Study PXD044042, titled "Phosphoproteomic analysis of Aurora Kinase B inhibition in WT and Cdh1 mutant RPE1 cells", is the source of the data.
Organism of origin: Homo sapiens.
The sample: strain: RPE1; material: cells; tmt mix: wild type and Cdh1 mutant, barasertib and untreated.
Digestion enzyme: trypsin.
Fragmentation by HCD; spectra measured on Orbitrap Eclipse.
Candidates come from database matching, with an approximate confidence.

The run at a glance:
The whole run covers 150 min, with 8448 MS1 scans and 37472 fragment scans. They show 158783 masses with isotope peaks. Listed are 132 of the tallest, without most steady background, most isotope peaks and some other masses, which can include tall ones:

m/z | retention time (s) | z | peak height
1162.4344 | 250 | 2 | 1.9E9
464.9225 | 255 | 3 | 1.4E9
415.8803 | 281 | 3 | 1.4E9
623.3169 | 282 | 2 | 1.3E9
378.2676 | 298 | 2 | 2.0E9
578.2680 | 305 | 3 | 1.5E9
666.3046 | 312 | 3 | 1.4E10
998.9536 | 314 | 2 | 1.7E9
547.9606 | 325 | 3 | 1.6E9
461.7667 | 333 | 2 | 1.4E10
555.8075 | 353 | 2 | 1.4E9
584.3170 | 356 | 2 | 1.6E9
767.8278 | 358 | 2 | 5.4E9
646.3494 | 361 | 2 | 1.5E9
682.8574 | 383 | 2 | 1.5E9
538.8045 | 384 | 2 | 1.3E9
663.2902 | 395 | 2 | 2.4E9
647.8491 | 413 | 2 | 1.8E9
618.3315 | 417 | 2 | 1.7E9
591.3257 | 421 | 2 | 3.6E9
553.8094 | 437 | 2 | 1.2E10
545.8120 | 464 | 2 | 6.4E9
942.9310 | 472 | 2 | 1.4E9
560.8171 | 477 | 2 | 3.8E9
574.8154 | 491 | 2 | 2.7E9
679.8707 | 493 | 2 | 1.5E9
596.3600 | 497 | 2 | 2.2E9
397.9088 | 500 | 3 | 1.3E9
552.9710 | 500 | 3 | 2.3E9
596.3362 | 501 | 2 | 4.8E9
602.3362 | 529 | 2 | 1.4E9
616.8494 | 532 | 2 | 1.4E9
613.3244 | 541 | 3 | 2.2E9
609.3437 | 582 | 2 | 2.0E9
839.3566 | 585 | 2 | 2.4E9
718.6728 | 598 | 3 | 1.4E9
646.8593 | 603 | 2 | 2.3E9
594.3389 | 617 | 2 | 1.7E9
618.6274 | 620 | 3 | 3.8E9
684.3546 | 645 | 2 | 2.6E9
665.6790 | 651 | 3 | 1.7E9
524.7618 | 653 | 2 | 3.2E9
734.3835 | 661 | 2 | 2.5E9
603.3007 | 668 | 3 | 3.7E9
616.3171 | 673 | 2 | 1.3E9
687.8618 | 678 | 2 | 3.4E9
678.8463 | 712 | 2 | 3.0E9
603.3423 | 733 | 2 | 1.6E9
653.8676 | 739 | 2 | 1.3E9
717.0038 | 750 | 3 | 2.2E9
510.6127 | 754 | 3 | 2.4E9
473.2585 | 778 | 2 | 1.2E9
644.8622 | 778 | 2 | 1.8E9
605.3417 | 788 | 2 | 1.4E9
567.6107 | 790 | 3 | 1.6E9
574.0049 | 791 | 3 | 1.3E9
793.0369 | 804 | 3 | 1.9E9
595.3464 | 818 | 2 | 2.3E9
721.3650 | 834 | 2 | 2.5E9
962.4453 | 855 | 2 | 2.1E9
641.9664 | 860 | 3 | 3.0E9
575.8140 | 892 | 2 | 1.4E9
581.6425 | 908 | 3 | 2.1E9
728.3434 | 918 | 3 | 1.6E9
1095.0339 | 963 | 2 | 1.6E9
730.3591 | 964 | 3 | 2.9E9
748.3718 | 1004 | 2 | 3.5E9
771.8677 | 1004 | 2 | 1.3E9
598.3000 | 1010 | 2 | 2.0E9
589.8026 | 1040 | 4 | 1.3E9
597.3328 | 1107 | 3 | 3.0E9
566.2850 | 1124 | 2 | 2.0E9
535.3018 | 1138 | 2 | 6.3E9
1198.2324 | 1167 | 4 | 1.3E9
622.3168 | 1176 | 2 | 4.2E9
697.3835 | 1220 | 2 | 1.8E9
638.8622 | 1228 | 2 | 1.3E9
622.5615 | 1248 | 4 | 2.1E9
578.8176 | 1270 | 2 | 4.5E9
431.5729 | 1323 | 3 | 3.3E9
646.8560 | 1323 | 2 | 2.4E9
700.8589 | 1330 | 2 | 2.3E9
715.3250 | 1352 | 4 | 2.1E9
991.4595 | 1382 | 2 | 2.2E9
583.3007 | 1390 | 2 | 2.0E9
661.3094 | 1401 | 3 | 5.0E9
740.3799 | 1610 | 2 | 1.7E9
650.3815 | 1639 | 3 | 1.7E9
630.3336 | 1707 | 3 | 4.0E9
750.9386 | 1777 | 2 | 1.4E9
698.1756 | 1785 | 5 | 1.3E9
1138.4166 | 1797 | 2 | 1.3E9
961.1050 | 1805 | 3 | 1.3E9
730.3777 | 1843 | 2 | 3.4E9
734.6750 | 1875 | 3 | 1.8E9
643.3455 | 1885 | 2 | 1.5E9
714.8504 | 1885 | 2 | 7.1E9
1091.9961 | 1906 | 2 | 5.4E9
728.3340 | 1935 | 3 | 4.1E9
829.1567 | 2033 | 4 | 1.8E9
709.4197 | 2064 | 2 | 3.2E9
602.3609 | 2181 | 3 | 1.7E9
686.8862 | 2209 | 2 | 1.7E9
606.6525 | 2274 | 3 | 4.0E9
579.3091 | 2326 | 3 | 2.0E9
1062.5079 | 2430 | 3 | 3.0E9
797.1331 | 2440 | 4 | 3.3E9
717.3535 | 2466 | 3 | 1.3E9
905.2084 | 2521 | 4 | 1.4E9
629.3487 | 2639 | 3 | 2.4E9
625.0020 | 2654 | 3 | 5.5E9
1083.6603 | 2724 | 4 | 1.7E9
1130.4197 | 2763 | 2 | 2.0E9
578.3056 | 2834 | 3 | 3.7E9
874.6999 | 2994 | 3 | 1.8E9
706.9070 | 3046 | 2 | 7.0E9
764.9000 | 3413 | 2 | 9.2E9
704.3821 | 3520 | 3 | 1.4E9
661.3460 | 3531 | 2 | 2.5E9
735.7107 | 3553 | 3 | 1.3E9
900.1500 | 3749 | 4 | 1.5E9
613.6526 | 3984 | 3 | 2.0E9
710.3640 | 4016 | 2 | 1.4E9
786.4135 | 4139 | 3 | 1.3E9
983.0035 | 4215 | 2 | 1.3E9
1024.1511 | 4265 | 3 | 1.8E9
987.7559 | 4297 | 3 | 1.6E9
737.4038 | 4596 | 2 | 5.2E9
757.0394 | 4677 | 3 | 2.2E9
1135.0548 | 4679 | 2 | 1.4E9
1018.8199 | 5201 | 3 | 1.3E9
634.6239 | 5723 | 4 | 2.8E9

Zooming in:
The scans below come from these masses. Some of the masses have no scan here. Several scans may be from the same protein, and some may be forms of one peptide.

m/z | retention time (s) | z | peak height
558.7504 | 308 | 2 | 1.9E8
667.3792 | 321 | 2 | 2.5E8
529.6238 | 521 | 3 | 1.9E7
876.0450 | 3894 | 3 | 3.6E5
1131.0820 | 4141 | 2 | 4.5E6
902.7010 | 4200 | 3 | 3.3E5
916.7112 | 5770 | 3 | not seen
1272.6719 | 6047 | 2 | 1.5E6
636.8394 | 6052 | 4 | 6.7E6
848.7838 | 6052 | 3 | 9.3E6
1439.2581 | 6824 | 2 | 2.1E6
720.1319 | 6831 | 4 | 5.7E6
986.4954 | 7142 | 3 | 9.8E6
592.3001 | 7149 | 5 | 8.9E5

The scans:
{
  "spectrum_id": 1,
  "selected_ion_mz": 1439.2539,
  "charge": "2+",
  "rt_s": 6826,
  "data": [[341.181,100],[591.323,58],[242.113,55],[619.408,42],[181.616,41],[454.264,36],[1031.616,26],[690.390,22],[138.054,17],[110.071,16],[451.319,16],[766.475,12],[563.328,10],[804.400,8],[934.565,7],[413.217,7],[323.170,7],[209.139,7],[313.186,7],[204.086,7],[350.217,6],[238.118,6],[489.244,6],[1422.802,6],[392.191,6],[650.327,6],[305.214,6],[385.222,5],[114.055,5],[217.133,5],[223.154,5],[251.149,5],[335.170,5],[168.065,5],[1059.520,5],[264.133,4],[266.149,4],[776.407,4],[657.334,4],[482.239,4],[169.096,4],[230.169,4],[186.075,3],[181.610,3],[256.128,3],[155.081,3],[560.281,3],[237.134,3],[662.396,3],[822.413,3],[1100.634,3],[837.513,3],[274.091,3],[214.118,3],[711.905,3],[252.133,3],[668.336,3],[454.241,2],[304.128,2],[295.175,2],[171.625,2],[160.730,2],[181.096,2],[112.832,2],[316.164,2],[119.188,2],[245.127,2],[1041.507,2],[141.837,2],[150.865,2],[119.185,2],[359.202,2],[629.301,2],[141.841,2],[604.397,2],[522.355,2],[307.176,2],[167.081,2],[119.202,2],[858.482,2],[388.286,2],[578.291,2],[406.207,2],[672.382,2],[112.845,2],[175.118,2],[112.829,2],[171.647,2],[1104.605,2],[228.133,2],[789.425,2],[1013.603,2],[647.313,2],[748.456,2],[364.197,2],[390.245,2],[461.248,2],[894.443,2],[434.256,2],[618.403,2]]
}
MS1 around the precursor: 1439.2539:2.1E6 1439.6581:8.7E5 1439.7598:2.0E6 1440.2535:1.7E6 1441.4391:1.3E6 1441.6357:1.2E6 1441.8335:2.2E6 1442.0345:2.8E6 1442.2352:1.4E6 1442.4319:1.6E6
Annotated peaks:
341.18 b3+
591.32 b5+
242.11 b2+
619.41 y3+
454.26 b4+
1031.62 y7+
690.39 b6+
110.07 immonium H
451.32 y1+
766.48 y4+
563.33 a5+
934.57 y6+
413.22 int PAPF
323.17 b3-H2O+
209.14 int HV-CO
313.19 a3+
350.22 int VLH
238.12 int PGT-H2O
1422.80 y12-H3PO4+
305.21 cleaved tag
114.06 b1+
217.13 int PF-CO
223.15 int LH-CO
251.15 int LH
266.15 int PAP
169.10 int PA
256.13 int PGT
155.08 int PG
237.13 int HV
662.40 a6+
1100.63 y8-H3PO4+
837.51 y5+
214.12 a2+
711.91 y12-H3PO4++
252.13 int PGP
316.16 int APF
245.13 int PF
522.36 y2+
858.48 b8+
672.38 b6-H2O+
228.13 int QV
Candidate: (+42.01)-AQVLHVPAPFPGTPGPAS(+79.97)PPAFPAK(+304.21)
Confidence: secure
Competing matches: none
Source protein: KN motif and ankyrin repeat domain-containing protein 2 (KANK2, Q63ZY3)

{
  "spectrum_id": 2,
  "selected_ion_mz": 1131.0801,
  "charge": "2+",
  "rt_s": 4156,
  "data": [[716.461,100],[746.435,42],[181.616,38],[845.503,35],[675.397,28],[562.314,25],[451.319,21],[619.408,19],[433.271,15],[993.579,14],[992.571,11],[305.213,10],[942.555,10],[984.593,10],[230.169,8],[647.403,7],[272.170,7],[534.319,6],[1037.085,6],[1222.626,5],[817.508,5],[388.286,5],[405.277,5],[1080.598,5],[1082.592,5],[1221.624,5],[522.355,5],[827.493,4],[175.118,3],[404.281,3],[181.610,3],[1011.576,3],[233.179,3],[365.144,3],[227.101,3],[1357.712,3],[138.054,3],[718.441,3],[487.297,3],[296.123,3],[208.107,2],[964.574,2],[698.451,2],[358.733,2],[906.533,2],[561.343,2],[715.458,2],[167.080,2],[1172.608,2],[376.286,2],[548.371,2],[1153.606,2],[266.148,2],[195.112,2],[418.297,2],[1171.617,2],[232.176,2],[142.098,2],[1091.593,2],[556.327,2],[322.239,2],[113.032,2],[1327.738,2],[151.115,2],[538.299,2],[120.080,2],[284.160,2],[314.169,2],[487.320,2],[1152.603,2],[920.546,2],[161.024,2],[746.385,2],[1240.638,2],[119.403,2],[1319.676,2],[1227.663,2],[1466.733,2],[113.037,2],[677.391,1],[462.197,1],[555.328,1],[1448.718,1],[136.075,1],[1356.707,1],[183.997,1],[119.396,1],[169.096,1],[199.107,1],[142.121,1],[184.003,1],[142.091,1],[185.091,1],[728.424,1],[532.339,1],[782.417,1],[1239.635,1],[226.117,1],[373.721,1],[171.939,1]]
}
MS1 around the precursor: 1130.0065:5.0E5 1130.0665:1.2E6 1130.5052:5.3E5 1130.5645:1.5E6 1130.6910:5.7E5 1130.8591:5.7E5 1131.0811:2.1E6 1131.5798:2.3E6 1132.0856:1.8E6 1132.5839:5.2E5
Annotated peaks:
716.46 y4+
746.44 b4+
845.50 b5+
675.40 b3+
562.31 b2+
451.32 y1+
619.41 y3+
433.27 b1+
992.57 b6+
305.21 cleaved tag
942.56 y6+
647.40 a3+
534.32 a2+
1222.63 b8-H3PO4+ isotope
817.51 a5+
405.28 a1+
1221.62 b8-H3PO4+
522.36 y2+
827.49 b5-H2O+
1011.58 y7-H3PO4+
227.10 int PE
718.44 a4+
964.57 a6+
698.45 y4-H2O+
1153.61 b7+ isotope
266.15 int PPA
195.11 int PP
1171.62 y8-H3PO4+
120.08 immonium F
314.17 int ELA
1152.60 b7+
169.10 int PA
199.11 int PE-CO
728.42 b4-H2O+
Candidate: (+304.21)-QELAVFC(+57.02)S(+79.97)PEPPAK(+304.21)
Confidence: secure
Competing matches: none
Source protein: Talin-1 (TLN1, Q9Y490)

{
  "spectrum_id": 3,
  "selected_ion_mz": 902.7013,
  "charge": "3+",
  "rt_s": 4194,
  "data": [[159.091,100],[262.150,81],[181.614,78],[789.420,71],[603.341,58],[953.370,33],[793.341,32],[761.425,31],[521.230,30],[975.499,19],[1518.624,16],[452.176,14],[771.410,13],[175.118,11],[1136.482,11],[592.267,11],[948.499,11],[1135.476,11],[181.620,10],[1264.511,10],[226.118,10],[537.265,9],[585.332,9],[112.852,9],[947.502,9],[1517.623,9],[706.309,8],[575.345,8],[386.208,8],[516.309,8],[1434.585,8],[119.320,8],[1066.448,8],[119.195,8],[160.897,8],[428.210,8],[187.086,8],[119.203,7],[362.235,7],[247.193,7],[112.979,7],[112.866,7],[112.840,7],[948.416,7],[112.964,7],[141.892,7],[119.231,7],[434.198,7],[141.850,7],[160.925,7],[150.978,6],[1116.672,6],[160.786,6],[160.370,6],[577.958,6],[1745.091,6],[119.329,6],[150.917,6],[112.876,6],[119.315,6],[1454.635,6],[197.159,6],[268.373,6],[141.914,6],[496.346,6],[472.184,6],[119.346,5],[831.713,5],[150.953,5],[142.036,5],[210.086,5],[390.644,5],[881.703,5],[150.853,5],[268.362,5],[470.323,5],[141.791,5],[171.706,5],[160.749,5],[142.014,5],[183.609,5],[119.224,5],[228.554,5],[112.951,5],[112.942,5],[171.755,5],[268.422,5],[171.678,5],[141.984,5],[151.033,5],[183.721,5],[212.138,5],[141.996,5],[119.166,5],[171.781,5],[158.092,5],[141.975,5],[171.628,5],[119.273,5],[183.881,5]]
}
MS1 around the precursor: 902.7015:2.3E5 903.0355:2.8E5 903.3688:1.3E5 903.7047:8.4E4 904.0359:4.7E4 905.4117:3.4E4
Annotated peaks:
159.09 immonium W
262.15 y2+
789.42 b5+
603.34 b4+
953.37 y9+
793.34 y8+
761.43 a5+
521.23 y5+
975.50 b6+
771.41 b5-H2O+
175.12 y1+
1136.48 y11-H3PO4+ isotope
592.27 y6+
1135.48 y11-H3PO4+
1264.51 y12-H3PO4+
585.33 b4-H2O+
947.50 a6+
706.31 y7+
575.35 a4+
516.31 b3+
1066.45 y10+
362.24 b1+
434.20 y4+
158.09 y1-NH3+
Candidate: (+304.21)-GPGSWWTS(+79.97)TES(+79.97)LC(+57.02)SNASGDSR
Confidence: uncertain
Competing matches: (+304.21)-GPGSWWT(+79.97)STES(+79.97)LC(+57.02)SNASGDSR [outside chance]; (+304.21)-GPGSWWTST(+79.97)ES(+79.97)LC(+57.02)SNASGDSR [outside chance]
Same sequence; the site is what is uncertain.
Source protein: KN motif and ankyrin repeat domain-containing protein 2 (KANK2, Q63ZY3)

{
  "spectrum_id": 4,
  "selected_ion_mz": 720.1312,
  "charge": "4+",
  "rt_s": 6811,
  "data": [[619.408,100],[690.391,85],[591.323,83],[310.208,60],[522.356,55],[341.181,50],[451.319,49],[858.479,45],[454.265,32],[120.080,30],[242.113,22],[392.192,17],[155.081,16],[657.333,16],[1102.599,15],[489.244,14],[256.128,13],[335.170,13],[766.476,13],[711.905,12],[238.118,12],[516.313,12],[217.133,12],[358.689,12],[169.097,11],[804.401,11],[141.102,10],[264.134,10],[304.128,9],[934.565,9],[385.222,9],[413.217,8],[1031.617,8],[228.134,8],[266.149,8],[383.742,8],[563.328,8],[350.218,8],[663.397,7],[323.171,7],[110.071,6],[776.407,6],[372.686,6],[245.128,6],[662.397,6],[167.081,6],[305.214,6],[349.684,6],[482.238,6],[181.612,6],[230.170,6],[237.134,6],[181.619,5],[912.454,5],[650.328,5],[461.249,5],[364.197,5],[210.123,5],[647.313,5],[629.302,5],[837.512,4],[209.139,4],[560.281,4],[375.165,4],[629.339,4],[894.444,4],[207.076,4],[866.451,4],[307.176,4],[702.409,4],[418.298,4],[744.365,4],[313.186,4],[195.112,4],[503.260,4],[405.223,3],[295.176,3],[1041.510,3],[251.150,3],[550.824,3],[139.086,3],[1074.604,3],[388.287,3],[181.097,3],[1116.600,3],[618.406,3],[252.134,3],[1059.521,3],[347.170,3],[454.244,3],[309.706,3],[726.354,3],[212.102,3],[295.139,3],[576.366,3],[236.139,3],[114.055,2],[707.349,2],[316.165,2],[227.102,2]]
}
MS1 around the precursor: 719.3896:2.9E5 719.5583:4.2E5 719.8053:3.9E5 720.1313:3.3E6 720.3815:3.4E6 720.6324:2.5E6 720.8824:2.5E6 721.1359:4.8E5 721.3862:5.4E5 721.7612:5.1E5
The same neutral mass as scan 1, in a different charge state and at about the same time. The peaks in common include scan 1's b8+, y1+, y2+, y3+, y4+, y5+, y6+ and y7+.
Annotated peaks:
619.41 y3+
690.39 b6+
591.32 b5+
310.21 y3++
522.36 y2+
341.18 b3+
451.32 y1+
858.48 b8+
454.27 b4+
120.08 immonium F
242.11 b2+
155.08 int PG
1102.60 b10+
256.13 int PGT
766.48 y4+
711.91 y12-H3PO4++
238.12 int PGT-H2O
516.31 y7++
217.13 int PF-CO
169.10 int PA
141.10 int PA-CO
934.57 y6+
385.22 b7-H2O++
413.22 int PAPF
1031.62 y7+
228.13 int QV
266.15 int PAP
383.74 y4++
563.33 a5+
350.22 int VLH
323.17 b3-H2O+
110.07 immonium H
245.13 int PF
662.40 a6+
305.21 cleaved tag
237.13 int HV
837.51 y5+
209.14 int HV-CO
313.19 a3+
195.11 int PP
405.22 int HVPA
251.15 int LH
550.82 y8-H3PO4++
1074.60 a10+
252.13 int PGP
114.06 b1+
316.17 int APF
Candidate: (+42.01)-AQVLHVPAPFPGTPGPAS(+79.97)PPAFPAK(+304.21)
Confidence: secure
Competing matches: none
Source protein: KN motif and ankyrin repeat domain-containing protein 2 (KANK2, Q63ZY3)

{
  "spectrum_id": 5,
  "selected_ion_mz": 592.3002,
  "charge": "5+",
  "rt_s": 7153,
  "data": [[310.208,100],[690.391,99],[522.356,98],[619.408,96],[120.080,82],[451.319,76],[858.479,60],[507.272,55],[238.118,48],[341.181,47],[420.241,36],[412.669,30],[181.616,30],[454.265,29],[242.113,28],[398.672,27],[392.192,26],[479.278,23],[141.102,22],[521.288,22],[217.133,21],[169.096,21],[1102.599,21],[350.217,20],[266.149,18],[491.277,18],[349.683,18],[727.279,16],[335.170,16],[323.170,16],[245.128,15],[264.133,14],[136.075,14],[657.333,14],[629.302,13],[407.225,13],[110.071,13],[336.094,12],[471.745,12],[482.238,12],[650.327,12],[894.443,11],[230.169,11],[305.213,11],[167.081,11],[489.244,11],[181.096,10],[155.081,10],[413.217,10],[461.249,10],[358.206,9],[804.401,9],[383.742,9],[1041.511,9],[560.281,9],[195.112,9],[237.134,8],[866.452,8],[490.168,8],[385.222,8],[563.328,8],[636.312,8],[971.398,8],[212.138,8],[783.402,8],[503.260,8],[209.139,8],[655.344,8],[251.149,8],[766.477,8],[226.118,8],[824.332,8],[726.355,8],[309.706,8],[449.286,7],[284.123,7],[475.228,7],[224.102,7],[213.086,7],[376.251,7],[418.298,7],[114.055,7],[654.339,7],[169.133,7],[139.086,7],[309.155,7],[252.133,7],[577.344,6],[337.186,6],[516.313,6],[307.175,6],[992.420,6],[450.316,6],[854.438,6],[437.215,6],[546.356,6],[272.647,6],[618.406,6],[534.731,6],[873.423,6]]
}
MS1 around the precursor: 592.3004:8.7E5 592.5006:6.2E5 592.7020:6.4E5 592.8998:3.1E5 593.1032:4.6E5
Compared with scan 4, the neutral mass is about 79.97 Da heavier. Recurring here: that scan's b10+, y1+, y2+, y3+, y3++, y4+, y4++ and y7++.
Annotated peaks:
310.21 y3++
690.39 b6+
522.36 y2+
619.41 y3+
120.08 immonium F
451.32 y1+
858.48 b8+
341.18 b3+
454.27 b4+
242.11 b2+
141.10 int PA-CO
217.13 int PF-CO
169.10 int PA
1102.60 b10+
350.22 int VLH
266.15 int PAP
323.17 b3-H2O+
245.13 int PF
110.07 immonium H
336.09 int PGT(+79.97)
305.21 cleaved tag
155.08 int PG
413.22 int PAPF
383.74 y4++
195.11 int PP
237.13 int HV
490.17 int PGT(+79.97)PG
385.22 b7-H2O++
209.14 int HV-CO
251.15 int LH
766.48 y4+
226.12 int GPA
449.29 int VLHV
224.10 b2-H2O+
114.06 b1+
252.13 int PGP
337.19 b6-NH3++
516.31 y7++
Candidate: (+42.01)-AQVLHVPAPFPGT(+79.97)PGPAS(+79.97)PPAFPAK(+304.21)
Confidence: secure
Competing matches: none
Source protein: KN motif and ankyrin repeat domain-containing protein 2 (KANK2, Q63ZY3)

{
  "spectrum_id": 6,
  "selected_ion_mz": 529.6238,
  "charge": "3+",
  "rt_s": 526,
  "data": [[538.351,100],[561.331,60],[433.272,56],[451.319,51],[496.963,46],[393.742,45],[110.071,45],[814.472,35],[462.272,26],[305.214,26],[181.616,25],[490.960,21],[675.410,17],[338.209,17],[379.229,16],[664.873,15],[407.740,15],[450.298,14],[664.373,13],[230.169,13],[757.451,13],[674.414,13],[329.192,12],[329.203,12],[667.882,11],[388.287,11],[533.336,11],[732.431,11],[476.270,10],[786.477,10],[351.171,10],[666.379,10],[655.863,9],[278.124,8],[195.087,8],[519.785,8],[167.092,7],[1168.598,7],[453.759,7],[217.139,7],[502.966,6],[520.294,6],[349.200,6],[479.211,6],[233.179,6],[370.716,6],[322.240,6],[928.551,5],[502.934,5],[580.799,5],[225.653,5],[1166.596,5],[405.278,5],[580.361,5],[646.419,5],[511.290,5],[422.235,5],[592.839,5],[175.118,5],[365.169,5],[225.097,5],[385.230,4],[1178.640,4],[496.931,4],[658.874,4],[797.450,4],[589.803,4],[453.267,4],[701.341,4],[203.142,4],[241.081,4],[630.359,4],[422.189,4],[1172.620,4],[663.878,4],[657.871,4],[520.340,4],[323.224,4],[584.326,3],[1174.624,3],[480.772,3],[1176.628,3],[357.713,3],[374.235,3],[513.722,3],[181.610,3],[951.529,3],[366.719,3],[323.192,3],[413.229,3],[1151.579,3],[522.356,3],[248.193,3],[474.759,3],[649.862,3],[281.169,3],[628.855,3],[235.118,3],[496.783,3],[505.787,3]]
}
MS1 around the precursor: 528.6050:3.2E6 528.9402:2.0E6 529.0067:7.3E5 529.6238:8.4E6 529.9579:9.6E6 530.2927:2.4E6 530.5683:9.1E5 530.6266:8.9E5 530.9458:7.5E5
Annotated peaks:
538.35 y2+
561.33 b2+
433.27 b1+
451.32 y1+
496.96 prec-H3PO4+++
110.07 immonium H
814.47 b5-H3PO4+
305.21 cleaved tag
675.41 y3+
338.21 y3++
757.45 b4-H3PO4+
674.41 b3+
329.20 y3-H2O++
533.34 a2+
732.43 y4+
476.27 b6-H3PO4++
195.09 int GH
519.79 b7-H3PO4++
167.09 int GH-CO
928.55 y6-H3PO4+
405.28 a1+
646.42 a3+
225.10 int HS
520.34 y2-H2O+
357.71 y4-H2O++
951.53 b6-H3PO4+
366.72 y4++
Candidate: (+304.21)-QQLT(+79.97)GHSK(+304.21)
Confidence: secure
Competing matches: none
Source protein: Talin-1 (TLN1, Q9Y490)

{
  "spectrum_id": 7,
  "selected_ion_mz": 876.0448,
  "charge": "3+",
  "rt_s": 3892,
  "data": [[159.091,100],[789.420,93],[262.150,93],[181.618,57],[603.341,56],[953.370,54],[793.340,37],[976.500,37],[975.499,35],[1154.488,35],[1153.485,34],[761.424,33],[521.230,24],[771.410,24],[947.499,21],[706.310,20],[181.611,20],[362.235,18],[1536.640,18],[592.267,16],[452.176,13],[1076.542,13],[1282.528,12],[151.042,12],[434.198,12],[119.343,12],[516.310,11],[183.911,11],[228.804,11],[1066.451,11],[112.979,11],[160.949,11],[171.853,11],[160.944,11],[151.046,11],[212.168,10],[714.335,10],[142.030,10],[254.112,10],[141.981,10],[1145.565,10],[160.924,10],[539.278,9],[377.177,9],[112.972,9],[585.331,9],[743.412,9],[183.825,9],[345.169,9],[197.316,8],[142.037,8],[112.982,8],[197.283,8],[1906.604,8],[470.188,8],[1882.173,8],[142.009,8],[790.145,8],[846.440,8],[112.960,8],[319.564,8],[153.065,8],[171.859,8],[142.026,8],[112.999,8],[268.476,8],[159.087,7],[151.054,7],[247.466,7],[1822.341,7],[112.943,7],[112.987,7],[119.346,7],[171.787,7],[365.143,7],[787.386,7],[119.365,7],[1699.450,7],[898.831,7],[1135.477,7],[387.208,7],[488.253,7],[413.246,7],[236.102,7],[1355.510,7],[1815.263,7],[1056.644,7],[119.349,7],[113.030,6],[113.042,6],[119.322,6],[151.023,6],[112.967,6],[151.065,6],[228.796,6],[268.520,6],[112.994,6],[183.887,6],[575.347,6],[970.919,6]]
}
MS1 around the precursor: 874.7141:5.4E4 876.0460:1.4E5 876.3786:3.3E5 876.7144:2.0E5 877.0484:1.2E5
Annotated peaks:
159.09 immonium W
789.42 b5+
262.15 y2+
603.34 b4+
953.37 y9+
793.34 y8+
976.50 b6+ isotope
975.50 b6+
1154.49 y11+ isotope
1153.49 y11+
761.42 a5+
521.23 y5+
771.41 b5-H2O+
947.50 a6+
706.31 y7+
362.24 b1+
592.27 y6+
1076.54 b7+
1282.53 y12+
434.20 y4+
516.31 b3+
1066.45 y10+
1145.57 b8-H3PO4+
377.18 y3+
585.33 b4-H2O+
1135.48 y11-H2O+
575.35 a4+
Candidate: (+304.21)-GPGSWWTS(+79.97)TESLC(+57.02)SNASGDSR
Confidence: favoured
Competing matches: (+304.21)-GPGSWWTST(+79.97)ESLC(+57.02)SNASGDSR [outside chance]
Same sequence; the site is what is uncertain.
Source protein: KN motif and ankyrin repeat domain-containing protein 2 (KANK2, Q63ZY3)

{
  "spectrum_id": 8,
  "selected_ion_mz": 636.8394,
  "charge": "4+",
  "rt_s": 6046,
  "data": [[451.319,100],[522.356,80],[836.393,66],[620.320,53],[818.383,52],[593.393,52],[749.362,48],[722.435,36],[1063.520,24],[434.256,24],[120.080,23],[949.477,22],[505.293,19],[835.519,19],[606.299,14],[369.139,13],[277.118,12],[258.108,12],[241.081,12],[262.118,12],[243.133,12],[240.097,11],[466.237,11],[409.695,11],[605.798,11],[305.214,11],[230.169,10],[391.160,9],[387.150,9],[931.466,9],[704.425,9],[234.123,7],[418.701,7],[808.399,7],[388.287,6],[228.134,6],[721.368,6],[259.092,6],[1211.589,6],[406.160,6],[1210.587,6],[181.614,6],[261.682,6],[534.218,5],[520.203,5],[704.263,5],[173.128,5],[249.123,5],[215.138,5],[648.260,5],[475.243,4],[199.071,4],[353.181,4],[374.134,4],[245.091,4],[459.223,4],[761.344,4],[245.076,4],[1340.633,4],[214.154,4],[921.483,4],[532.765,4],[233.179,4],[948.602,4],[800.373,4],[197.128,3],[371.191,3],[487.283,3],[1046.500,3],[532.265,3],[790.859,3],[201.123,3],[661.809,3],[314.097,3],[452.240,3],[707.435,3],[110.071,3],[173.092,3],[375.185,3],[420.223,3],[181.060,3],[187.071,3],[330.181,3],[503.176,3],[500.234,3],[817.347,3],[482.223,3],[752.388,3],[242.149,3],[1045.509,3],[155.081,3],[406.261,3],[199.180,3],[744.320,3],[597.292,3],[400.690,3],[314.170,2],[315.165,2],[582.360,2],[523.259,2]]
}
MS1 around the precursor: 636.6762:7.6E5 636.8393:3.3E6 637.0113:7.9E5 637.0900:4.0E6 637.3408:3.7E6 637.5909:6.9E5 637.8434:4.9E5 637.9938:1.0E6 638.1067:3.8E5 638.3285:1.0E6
Annotated peaks:
451.32 y1+
522.36 y2+
836.39 b5+
620.32 b3+
818.38 b5-H2O+
593.39 y3+
749.36 b4+
722.44 y4+
1063.52 b7+
434.26 b1+
120.08 immonium F
949.48 b6+
505.29 b2+
835.52 y5+
369.14 int EEQ-H2O
277.12 int FE
258.11 int EQ
241.08 int EE-H2O
262.12 int NF
243.13 int LE
240.10 int EQ-H2O
305.21 cleaved tag
391.16 int NFE
387.15 int EEQ
931.47 b6-H2O+
704.43 y4-H2O+
234.12 int NF-CO
808.40 a5+
228.13 int LN
721.37 a4+
259.09 int EE
1211.59 b8+ isotope
406.16 int FEE
1210.59 b8+
261.68 y2++
534.22 int FEEQ
520.20 int NFEE
173.13 int SL-CO
249.12 int FE-CO
215.14 int LE-CO
353.18 int EQI-H2O
245.08 int DE
214.15 int QI-CO
921.48 a6+
948.60 y6+
371.19 int EQI
487.28 b2-H2O+
1046.50 b7-NH3+
201.12 int SL
187.07 int AD
500.23 int EEQI
242.15 int QI
1045.51 b7-H2O+
406.26 a1+
314.17 int LEA
315.17 int SLN
Candidate: (+304.21)-EADESLNFEEQILEAAK(+304.21)
Confidence: secure
Competing matches: none
Source protein: Talin-1 (TLN1, Q9Y490)

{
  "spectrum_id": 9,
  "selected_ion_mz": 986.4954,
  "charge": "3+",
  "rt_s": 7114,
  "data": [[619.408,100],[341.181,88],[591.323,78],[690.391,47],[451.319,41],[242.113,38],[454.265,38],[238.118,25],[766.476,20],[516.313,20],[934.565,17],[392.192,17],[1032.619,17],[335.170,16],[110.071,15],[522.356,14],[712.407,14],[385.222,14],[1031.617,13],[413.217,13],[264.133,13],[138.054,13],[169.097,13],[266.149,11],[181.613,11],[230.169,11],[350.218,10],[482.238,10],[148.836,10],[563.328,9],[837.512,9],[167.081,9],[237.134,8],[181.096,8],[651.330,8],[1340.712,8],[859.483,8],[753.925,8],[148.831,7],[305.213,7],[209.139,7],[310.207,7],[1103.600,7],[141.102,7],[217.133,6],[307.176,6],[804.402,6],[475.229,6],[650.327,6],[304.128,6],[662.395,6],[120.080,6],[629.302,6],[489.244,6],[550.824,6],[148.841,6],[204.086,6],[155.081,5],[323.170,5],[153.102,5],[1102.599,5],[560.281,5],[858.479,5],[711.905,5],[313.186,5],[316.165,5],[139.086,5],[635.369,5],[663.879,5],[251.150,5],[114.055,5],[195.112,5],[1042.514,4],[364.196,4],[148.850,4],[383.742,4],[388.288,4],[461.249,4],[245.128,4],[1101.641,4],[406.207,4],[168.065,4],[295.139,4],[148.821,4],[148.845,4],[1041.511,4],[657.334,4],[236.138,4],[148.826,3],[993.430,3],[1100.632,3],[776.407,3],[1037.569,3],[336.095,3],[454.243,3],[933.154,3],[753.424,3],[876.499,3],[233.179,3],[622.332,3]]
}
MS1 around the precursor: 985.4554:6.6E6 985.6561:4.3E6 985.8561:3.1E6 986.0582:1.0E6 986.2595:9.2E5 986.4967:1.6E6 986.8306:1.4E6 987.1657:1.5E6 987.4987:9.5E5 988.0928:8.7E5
Same neutral mass as scan 5, in a different charge state. The peaks in common include that scan's b10+, y1+, y2+, y3+, y3++, y4+, y4++ and y7++.
Annotated peaks:
619.41 y3+
341.18 b3+
591.32 b5+
690.39 b6+
451.32 y1+
242.11 b2+
454.27 b4+
766.48 y4+
516.31 y7++
934.57 y6+
1032.62 y7+ isotope
110.07 immonium H
522.36 y2+
385.22 b7-H2O++
1031.62 y7+
413.22 int PAPF
169.10 int PA
266.15 int PAP
350.22 int VLH
563.33 a5+
837.51 y5+
237.13 int HV
305.21 cleaved tag
209.14 int HV-CO
310.21 y3++
1103.60 b10+ isotope
141.10 int PA-CO
217.13 int PF-CO
662.40 a6+
120.08 immonium F
550.82 y8-H3PO4++
155.08 int PG
323.17 b3-H2O+
1102.60 b10+
858.48 b8+
711.91 y12-H3PO4++
313.19 a3+
316.17 int APF
251.15 int LH
114.06 b1+
195.11 int PP
383.74 y4++
245.13 int PF
1101.64 y8-H3PO4+ isotope
1100.63 y8-H3PO4+
336.10 int PGT(+79.97)
Candidate: (+42.01)-AQVLHVPAPFPGT(+79.97)PGPAS(+79.97)PPAFPAK(+304.21)
Confidence: secure
Competing matches: none
Source protein: KN motif and ankyrin repeat domain-containing protein 2 (KANK2, Q63ZY3)

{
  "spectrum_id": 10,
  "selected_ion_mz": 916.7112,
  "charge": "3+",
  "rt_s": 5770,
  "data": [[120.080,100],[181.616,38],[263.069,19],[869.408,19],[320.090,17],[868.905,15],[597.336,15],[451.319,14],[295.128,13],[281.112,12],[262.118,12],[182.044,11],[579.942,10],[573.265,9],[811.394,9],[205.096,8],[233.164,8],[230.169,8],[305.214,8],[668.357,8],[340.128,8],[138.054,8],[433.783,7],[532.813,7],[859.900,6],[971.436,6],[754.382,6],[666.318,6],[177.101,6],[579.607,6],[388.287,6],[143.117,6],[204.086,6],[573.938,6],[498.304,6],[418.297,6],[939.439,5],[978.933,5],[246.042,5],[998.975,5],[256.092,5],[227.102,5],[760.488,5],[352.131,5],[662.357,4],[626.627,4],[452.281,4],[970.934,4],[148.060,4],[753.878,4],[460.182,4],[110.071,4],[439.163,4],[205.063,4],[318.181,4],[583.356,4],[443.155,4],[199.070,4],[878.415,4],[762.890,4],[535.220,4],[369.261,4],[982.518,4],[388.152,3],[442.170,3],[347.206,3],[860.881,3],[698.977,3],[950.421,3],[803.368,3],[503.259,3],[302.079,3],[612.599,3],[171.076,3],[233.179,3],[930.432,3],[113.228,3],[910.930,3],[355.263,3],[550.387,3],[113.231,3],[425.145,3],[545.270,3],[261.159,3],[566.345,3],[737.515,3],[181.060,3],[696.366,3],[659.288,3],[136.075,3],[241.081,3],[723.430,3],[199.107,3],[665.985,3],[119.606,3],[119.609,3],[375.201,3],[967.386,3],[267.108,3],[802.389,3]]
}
Annotated peaks: no ion series assigned
Candidate: unknown

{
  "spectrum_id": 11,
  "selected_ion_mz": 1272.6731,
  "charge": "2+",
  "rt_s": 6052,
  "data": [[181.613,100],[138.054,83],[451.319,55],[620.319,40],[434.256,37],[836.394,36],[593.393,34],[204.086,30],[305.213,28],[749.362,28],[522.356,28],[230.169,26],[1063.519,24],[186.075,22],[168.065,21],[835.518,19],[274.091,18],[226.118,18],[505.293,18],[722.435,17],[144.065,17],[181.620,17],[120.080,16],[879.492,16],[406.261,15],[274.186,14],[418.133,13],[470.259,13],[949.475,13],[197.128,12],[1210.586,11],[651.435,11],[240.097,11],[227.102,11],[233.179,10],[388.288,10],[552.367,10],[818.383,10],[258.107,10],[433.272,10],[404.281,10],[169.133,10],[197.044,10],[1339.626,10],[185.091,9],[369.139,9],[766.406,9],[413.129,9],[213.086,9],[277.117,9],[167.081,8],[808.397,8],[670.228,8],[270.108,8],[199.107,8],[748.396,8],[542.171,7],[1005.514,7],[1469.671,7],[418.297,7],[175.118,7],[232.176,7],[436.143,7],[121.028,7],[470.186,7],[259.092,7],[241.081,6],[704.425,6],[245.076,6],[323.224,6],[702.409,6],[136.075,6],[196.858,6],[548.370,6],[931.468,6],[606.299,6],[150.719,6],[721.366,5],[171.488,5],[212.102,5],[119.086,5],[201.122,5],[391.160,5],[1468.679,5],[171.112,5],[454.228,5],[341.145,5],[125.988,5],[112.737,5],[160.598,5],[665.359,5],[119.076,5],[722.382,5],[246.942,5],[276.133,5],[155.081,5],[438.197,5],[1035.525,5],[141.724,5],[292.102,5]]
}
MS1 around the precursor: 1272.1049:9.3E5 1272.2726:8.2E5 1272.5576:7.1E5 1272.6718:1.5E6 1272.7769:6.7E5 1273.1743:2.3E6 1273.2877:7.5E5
Same neutral mass as scan 8, in a different charge state and at about the same time. Recurring here: scan 8's b6+, b7+, b8+, y1+, y2+, y3+, y4+ and y5+.
Annotated peaks:
451.32 y1+
620.32 b3+
434.26 b1+
836.39 b5+
593.39 y3+
305.21 cleaved tag
749.36 b4+
522.36 y2+
1063.52 b7+
835.52 y5+
505.29 b2+
722.44 y4+
120.08 immonium F
406.26 a1+
949.48 b6+
1210.59 b8+
818.38 b5-H2O+
1339.63 b9+
808.40 a5+
1469.67 b10+ isotope
704.43 y4-H2O+
931.47 b6-H2O+
721.37 a4+
391.16 int NFE
1468.68 b10+
1035.53 a7+
Candidate: (+304.21)-EADESLNFEEQILEAAK(+304.21)
Confidence: secure
Competing matches: none
Source protein: Talin-1 (TLN1, Q9Y490)

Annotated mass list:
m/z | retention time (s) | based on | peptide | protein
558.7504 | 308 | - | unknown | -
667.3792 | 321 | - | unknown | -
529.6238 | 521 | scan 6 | (+304.21)-QQLT(+79.97)GHSK(+304.21) | TLN1
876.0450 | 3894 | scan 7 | (+304.21)-GPGSWWTS(+79.97)TESLC(+57.02)SNASGDSR (site uncertain) | KANK2
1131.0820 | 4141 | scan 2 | (+304.21)-QELAVFC(+57.02)S(+79.97)PEPPAK(+304.21) | TLN1
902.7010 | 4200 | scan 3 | (+304.21)-GPGSWWTS(+79.97)TES(+79.97)LC(+57.02)SNASGDSR (site uncertain) | KANK2
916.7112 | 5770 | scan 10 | unknown | -
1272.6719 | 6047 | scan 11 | (+304.21)-EADESLNFEEQILEAAK(+304.21) | TLN1
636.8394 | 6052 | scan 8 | (+304.21)-EADESLNFEEQILEAAK(+304.21) | TLN1
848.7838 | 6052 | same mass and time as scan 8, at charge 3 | (+304.21)-EADESLNFEEQILEAAK(+304.21) | TLN1
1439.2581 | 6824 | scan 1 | (+42.01)-AQVLHVPAPFPGTPGPAS(+79.97)PPAFPAK(+304.21) | KANK2
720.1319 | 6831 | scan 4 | (+42.01)-AQVLHVPAPFPGTPGPAS(+79.97)PPAFPAK(+304.21) | KANK2
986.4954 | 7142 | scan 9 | (+42.01)-AQVLHVPAPFPGT(+79.97)PGPAS(+79.97)PPAFPAK(+304.21) | KANK2
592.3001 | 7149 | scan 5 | (+42.01)-AQVLHVPAPFPGT(+79.97)PGPAS(+79.97)PPAFPAK(+304.21) | KANK2

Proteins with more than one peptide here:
- Scans 1, 3, 4, 5, 7 and 9: 2 peptides of KN motif and ankyrin repeat domain-containing protein 2 (KANK2, Q63ZY3). These scans cover residues 2-26 and 76-96 of its 851 residues.
- Scans 2, 6, 8 and 11: 3 peptides of Talin-1 (TLN1, Q9Y490). These scans cover residues 2155-2168, 2267-2274 and 2334-2350 of its 2541 residues.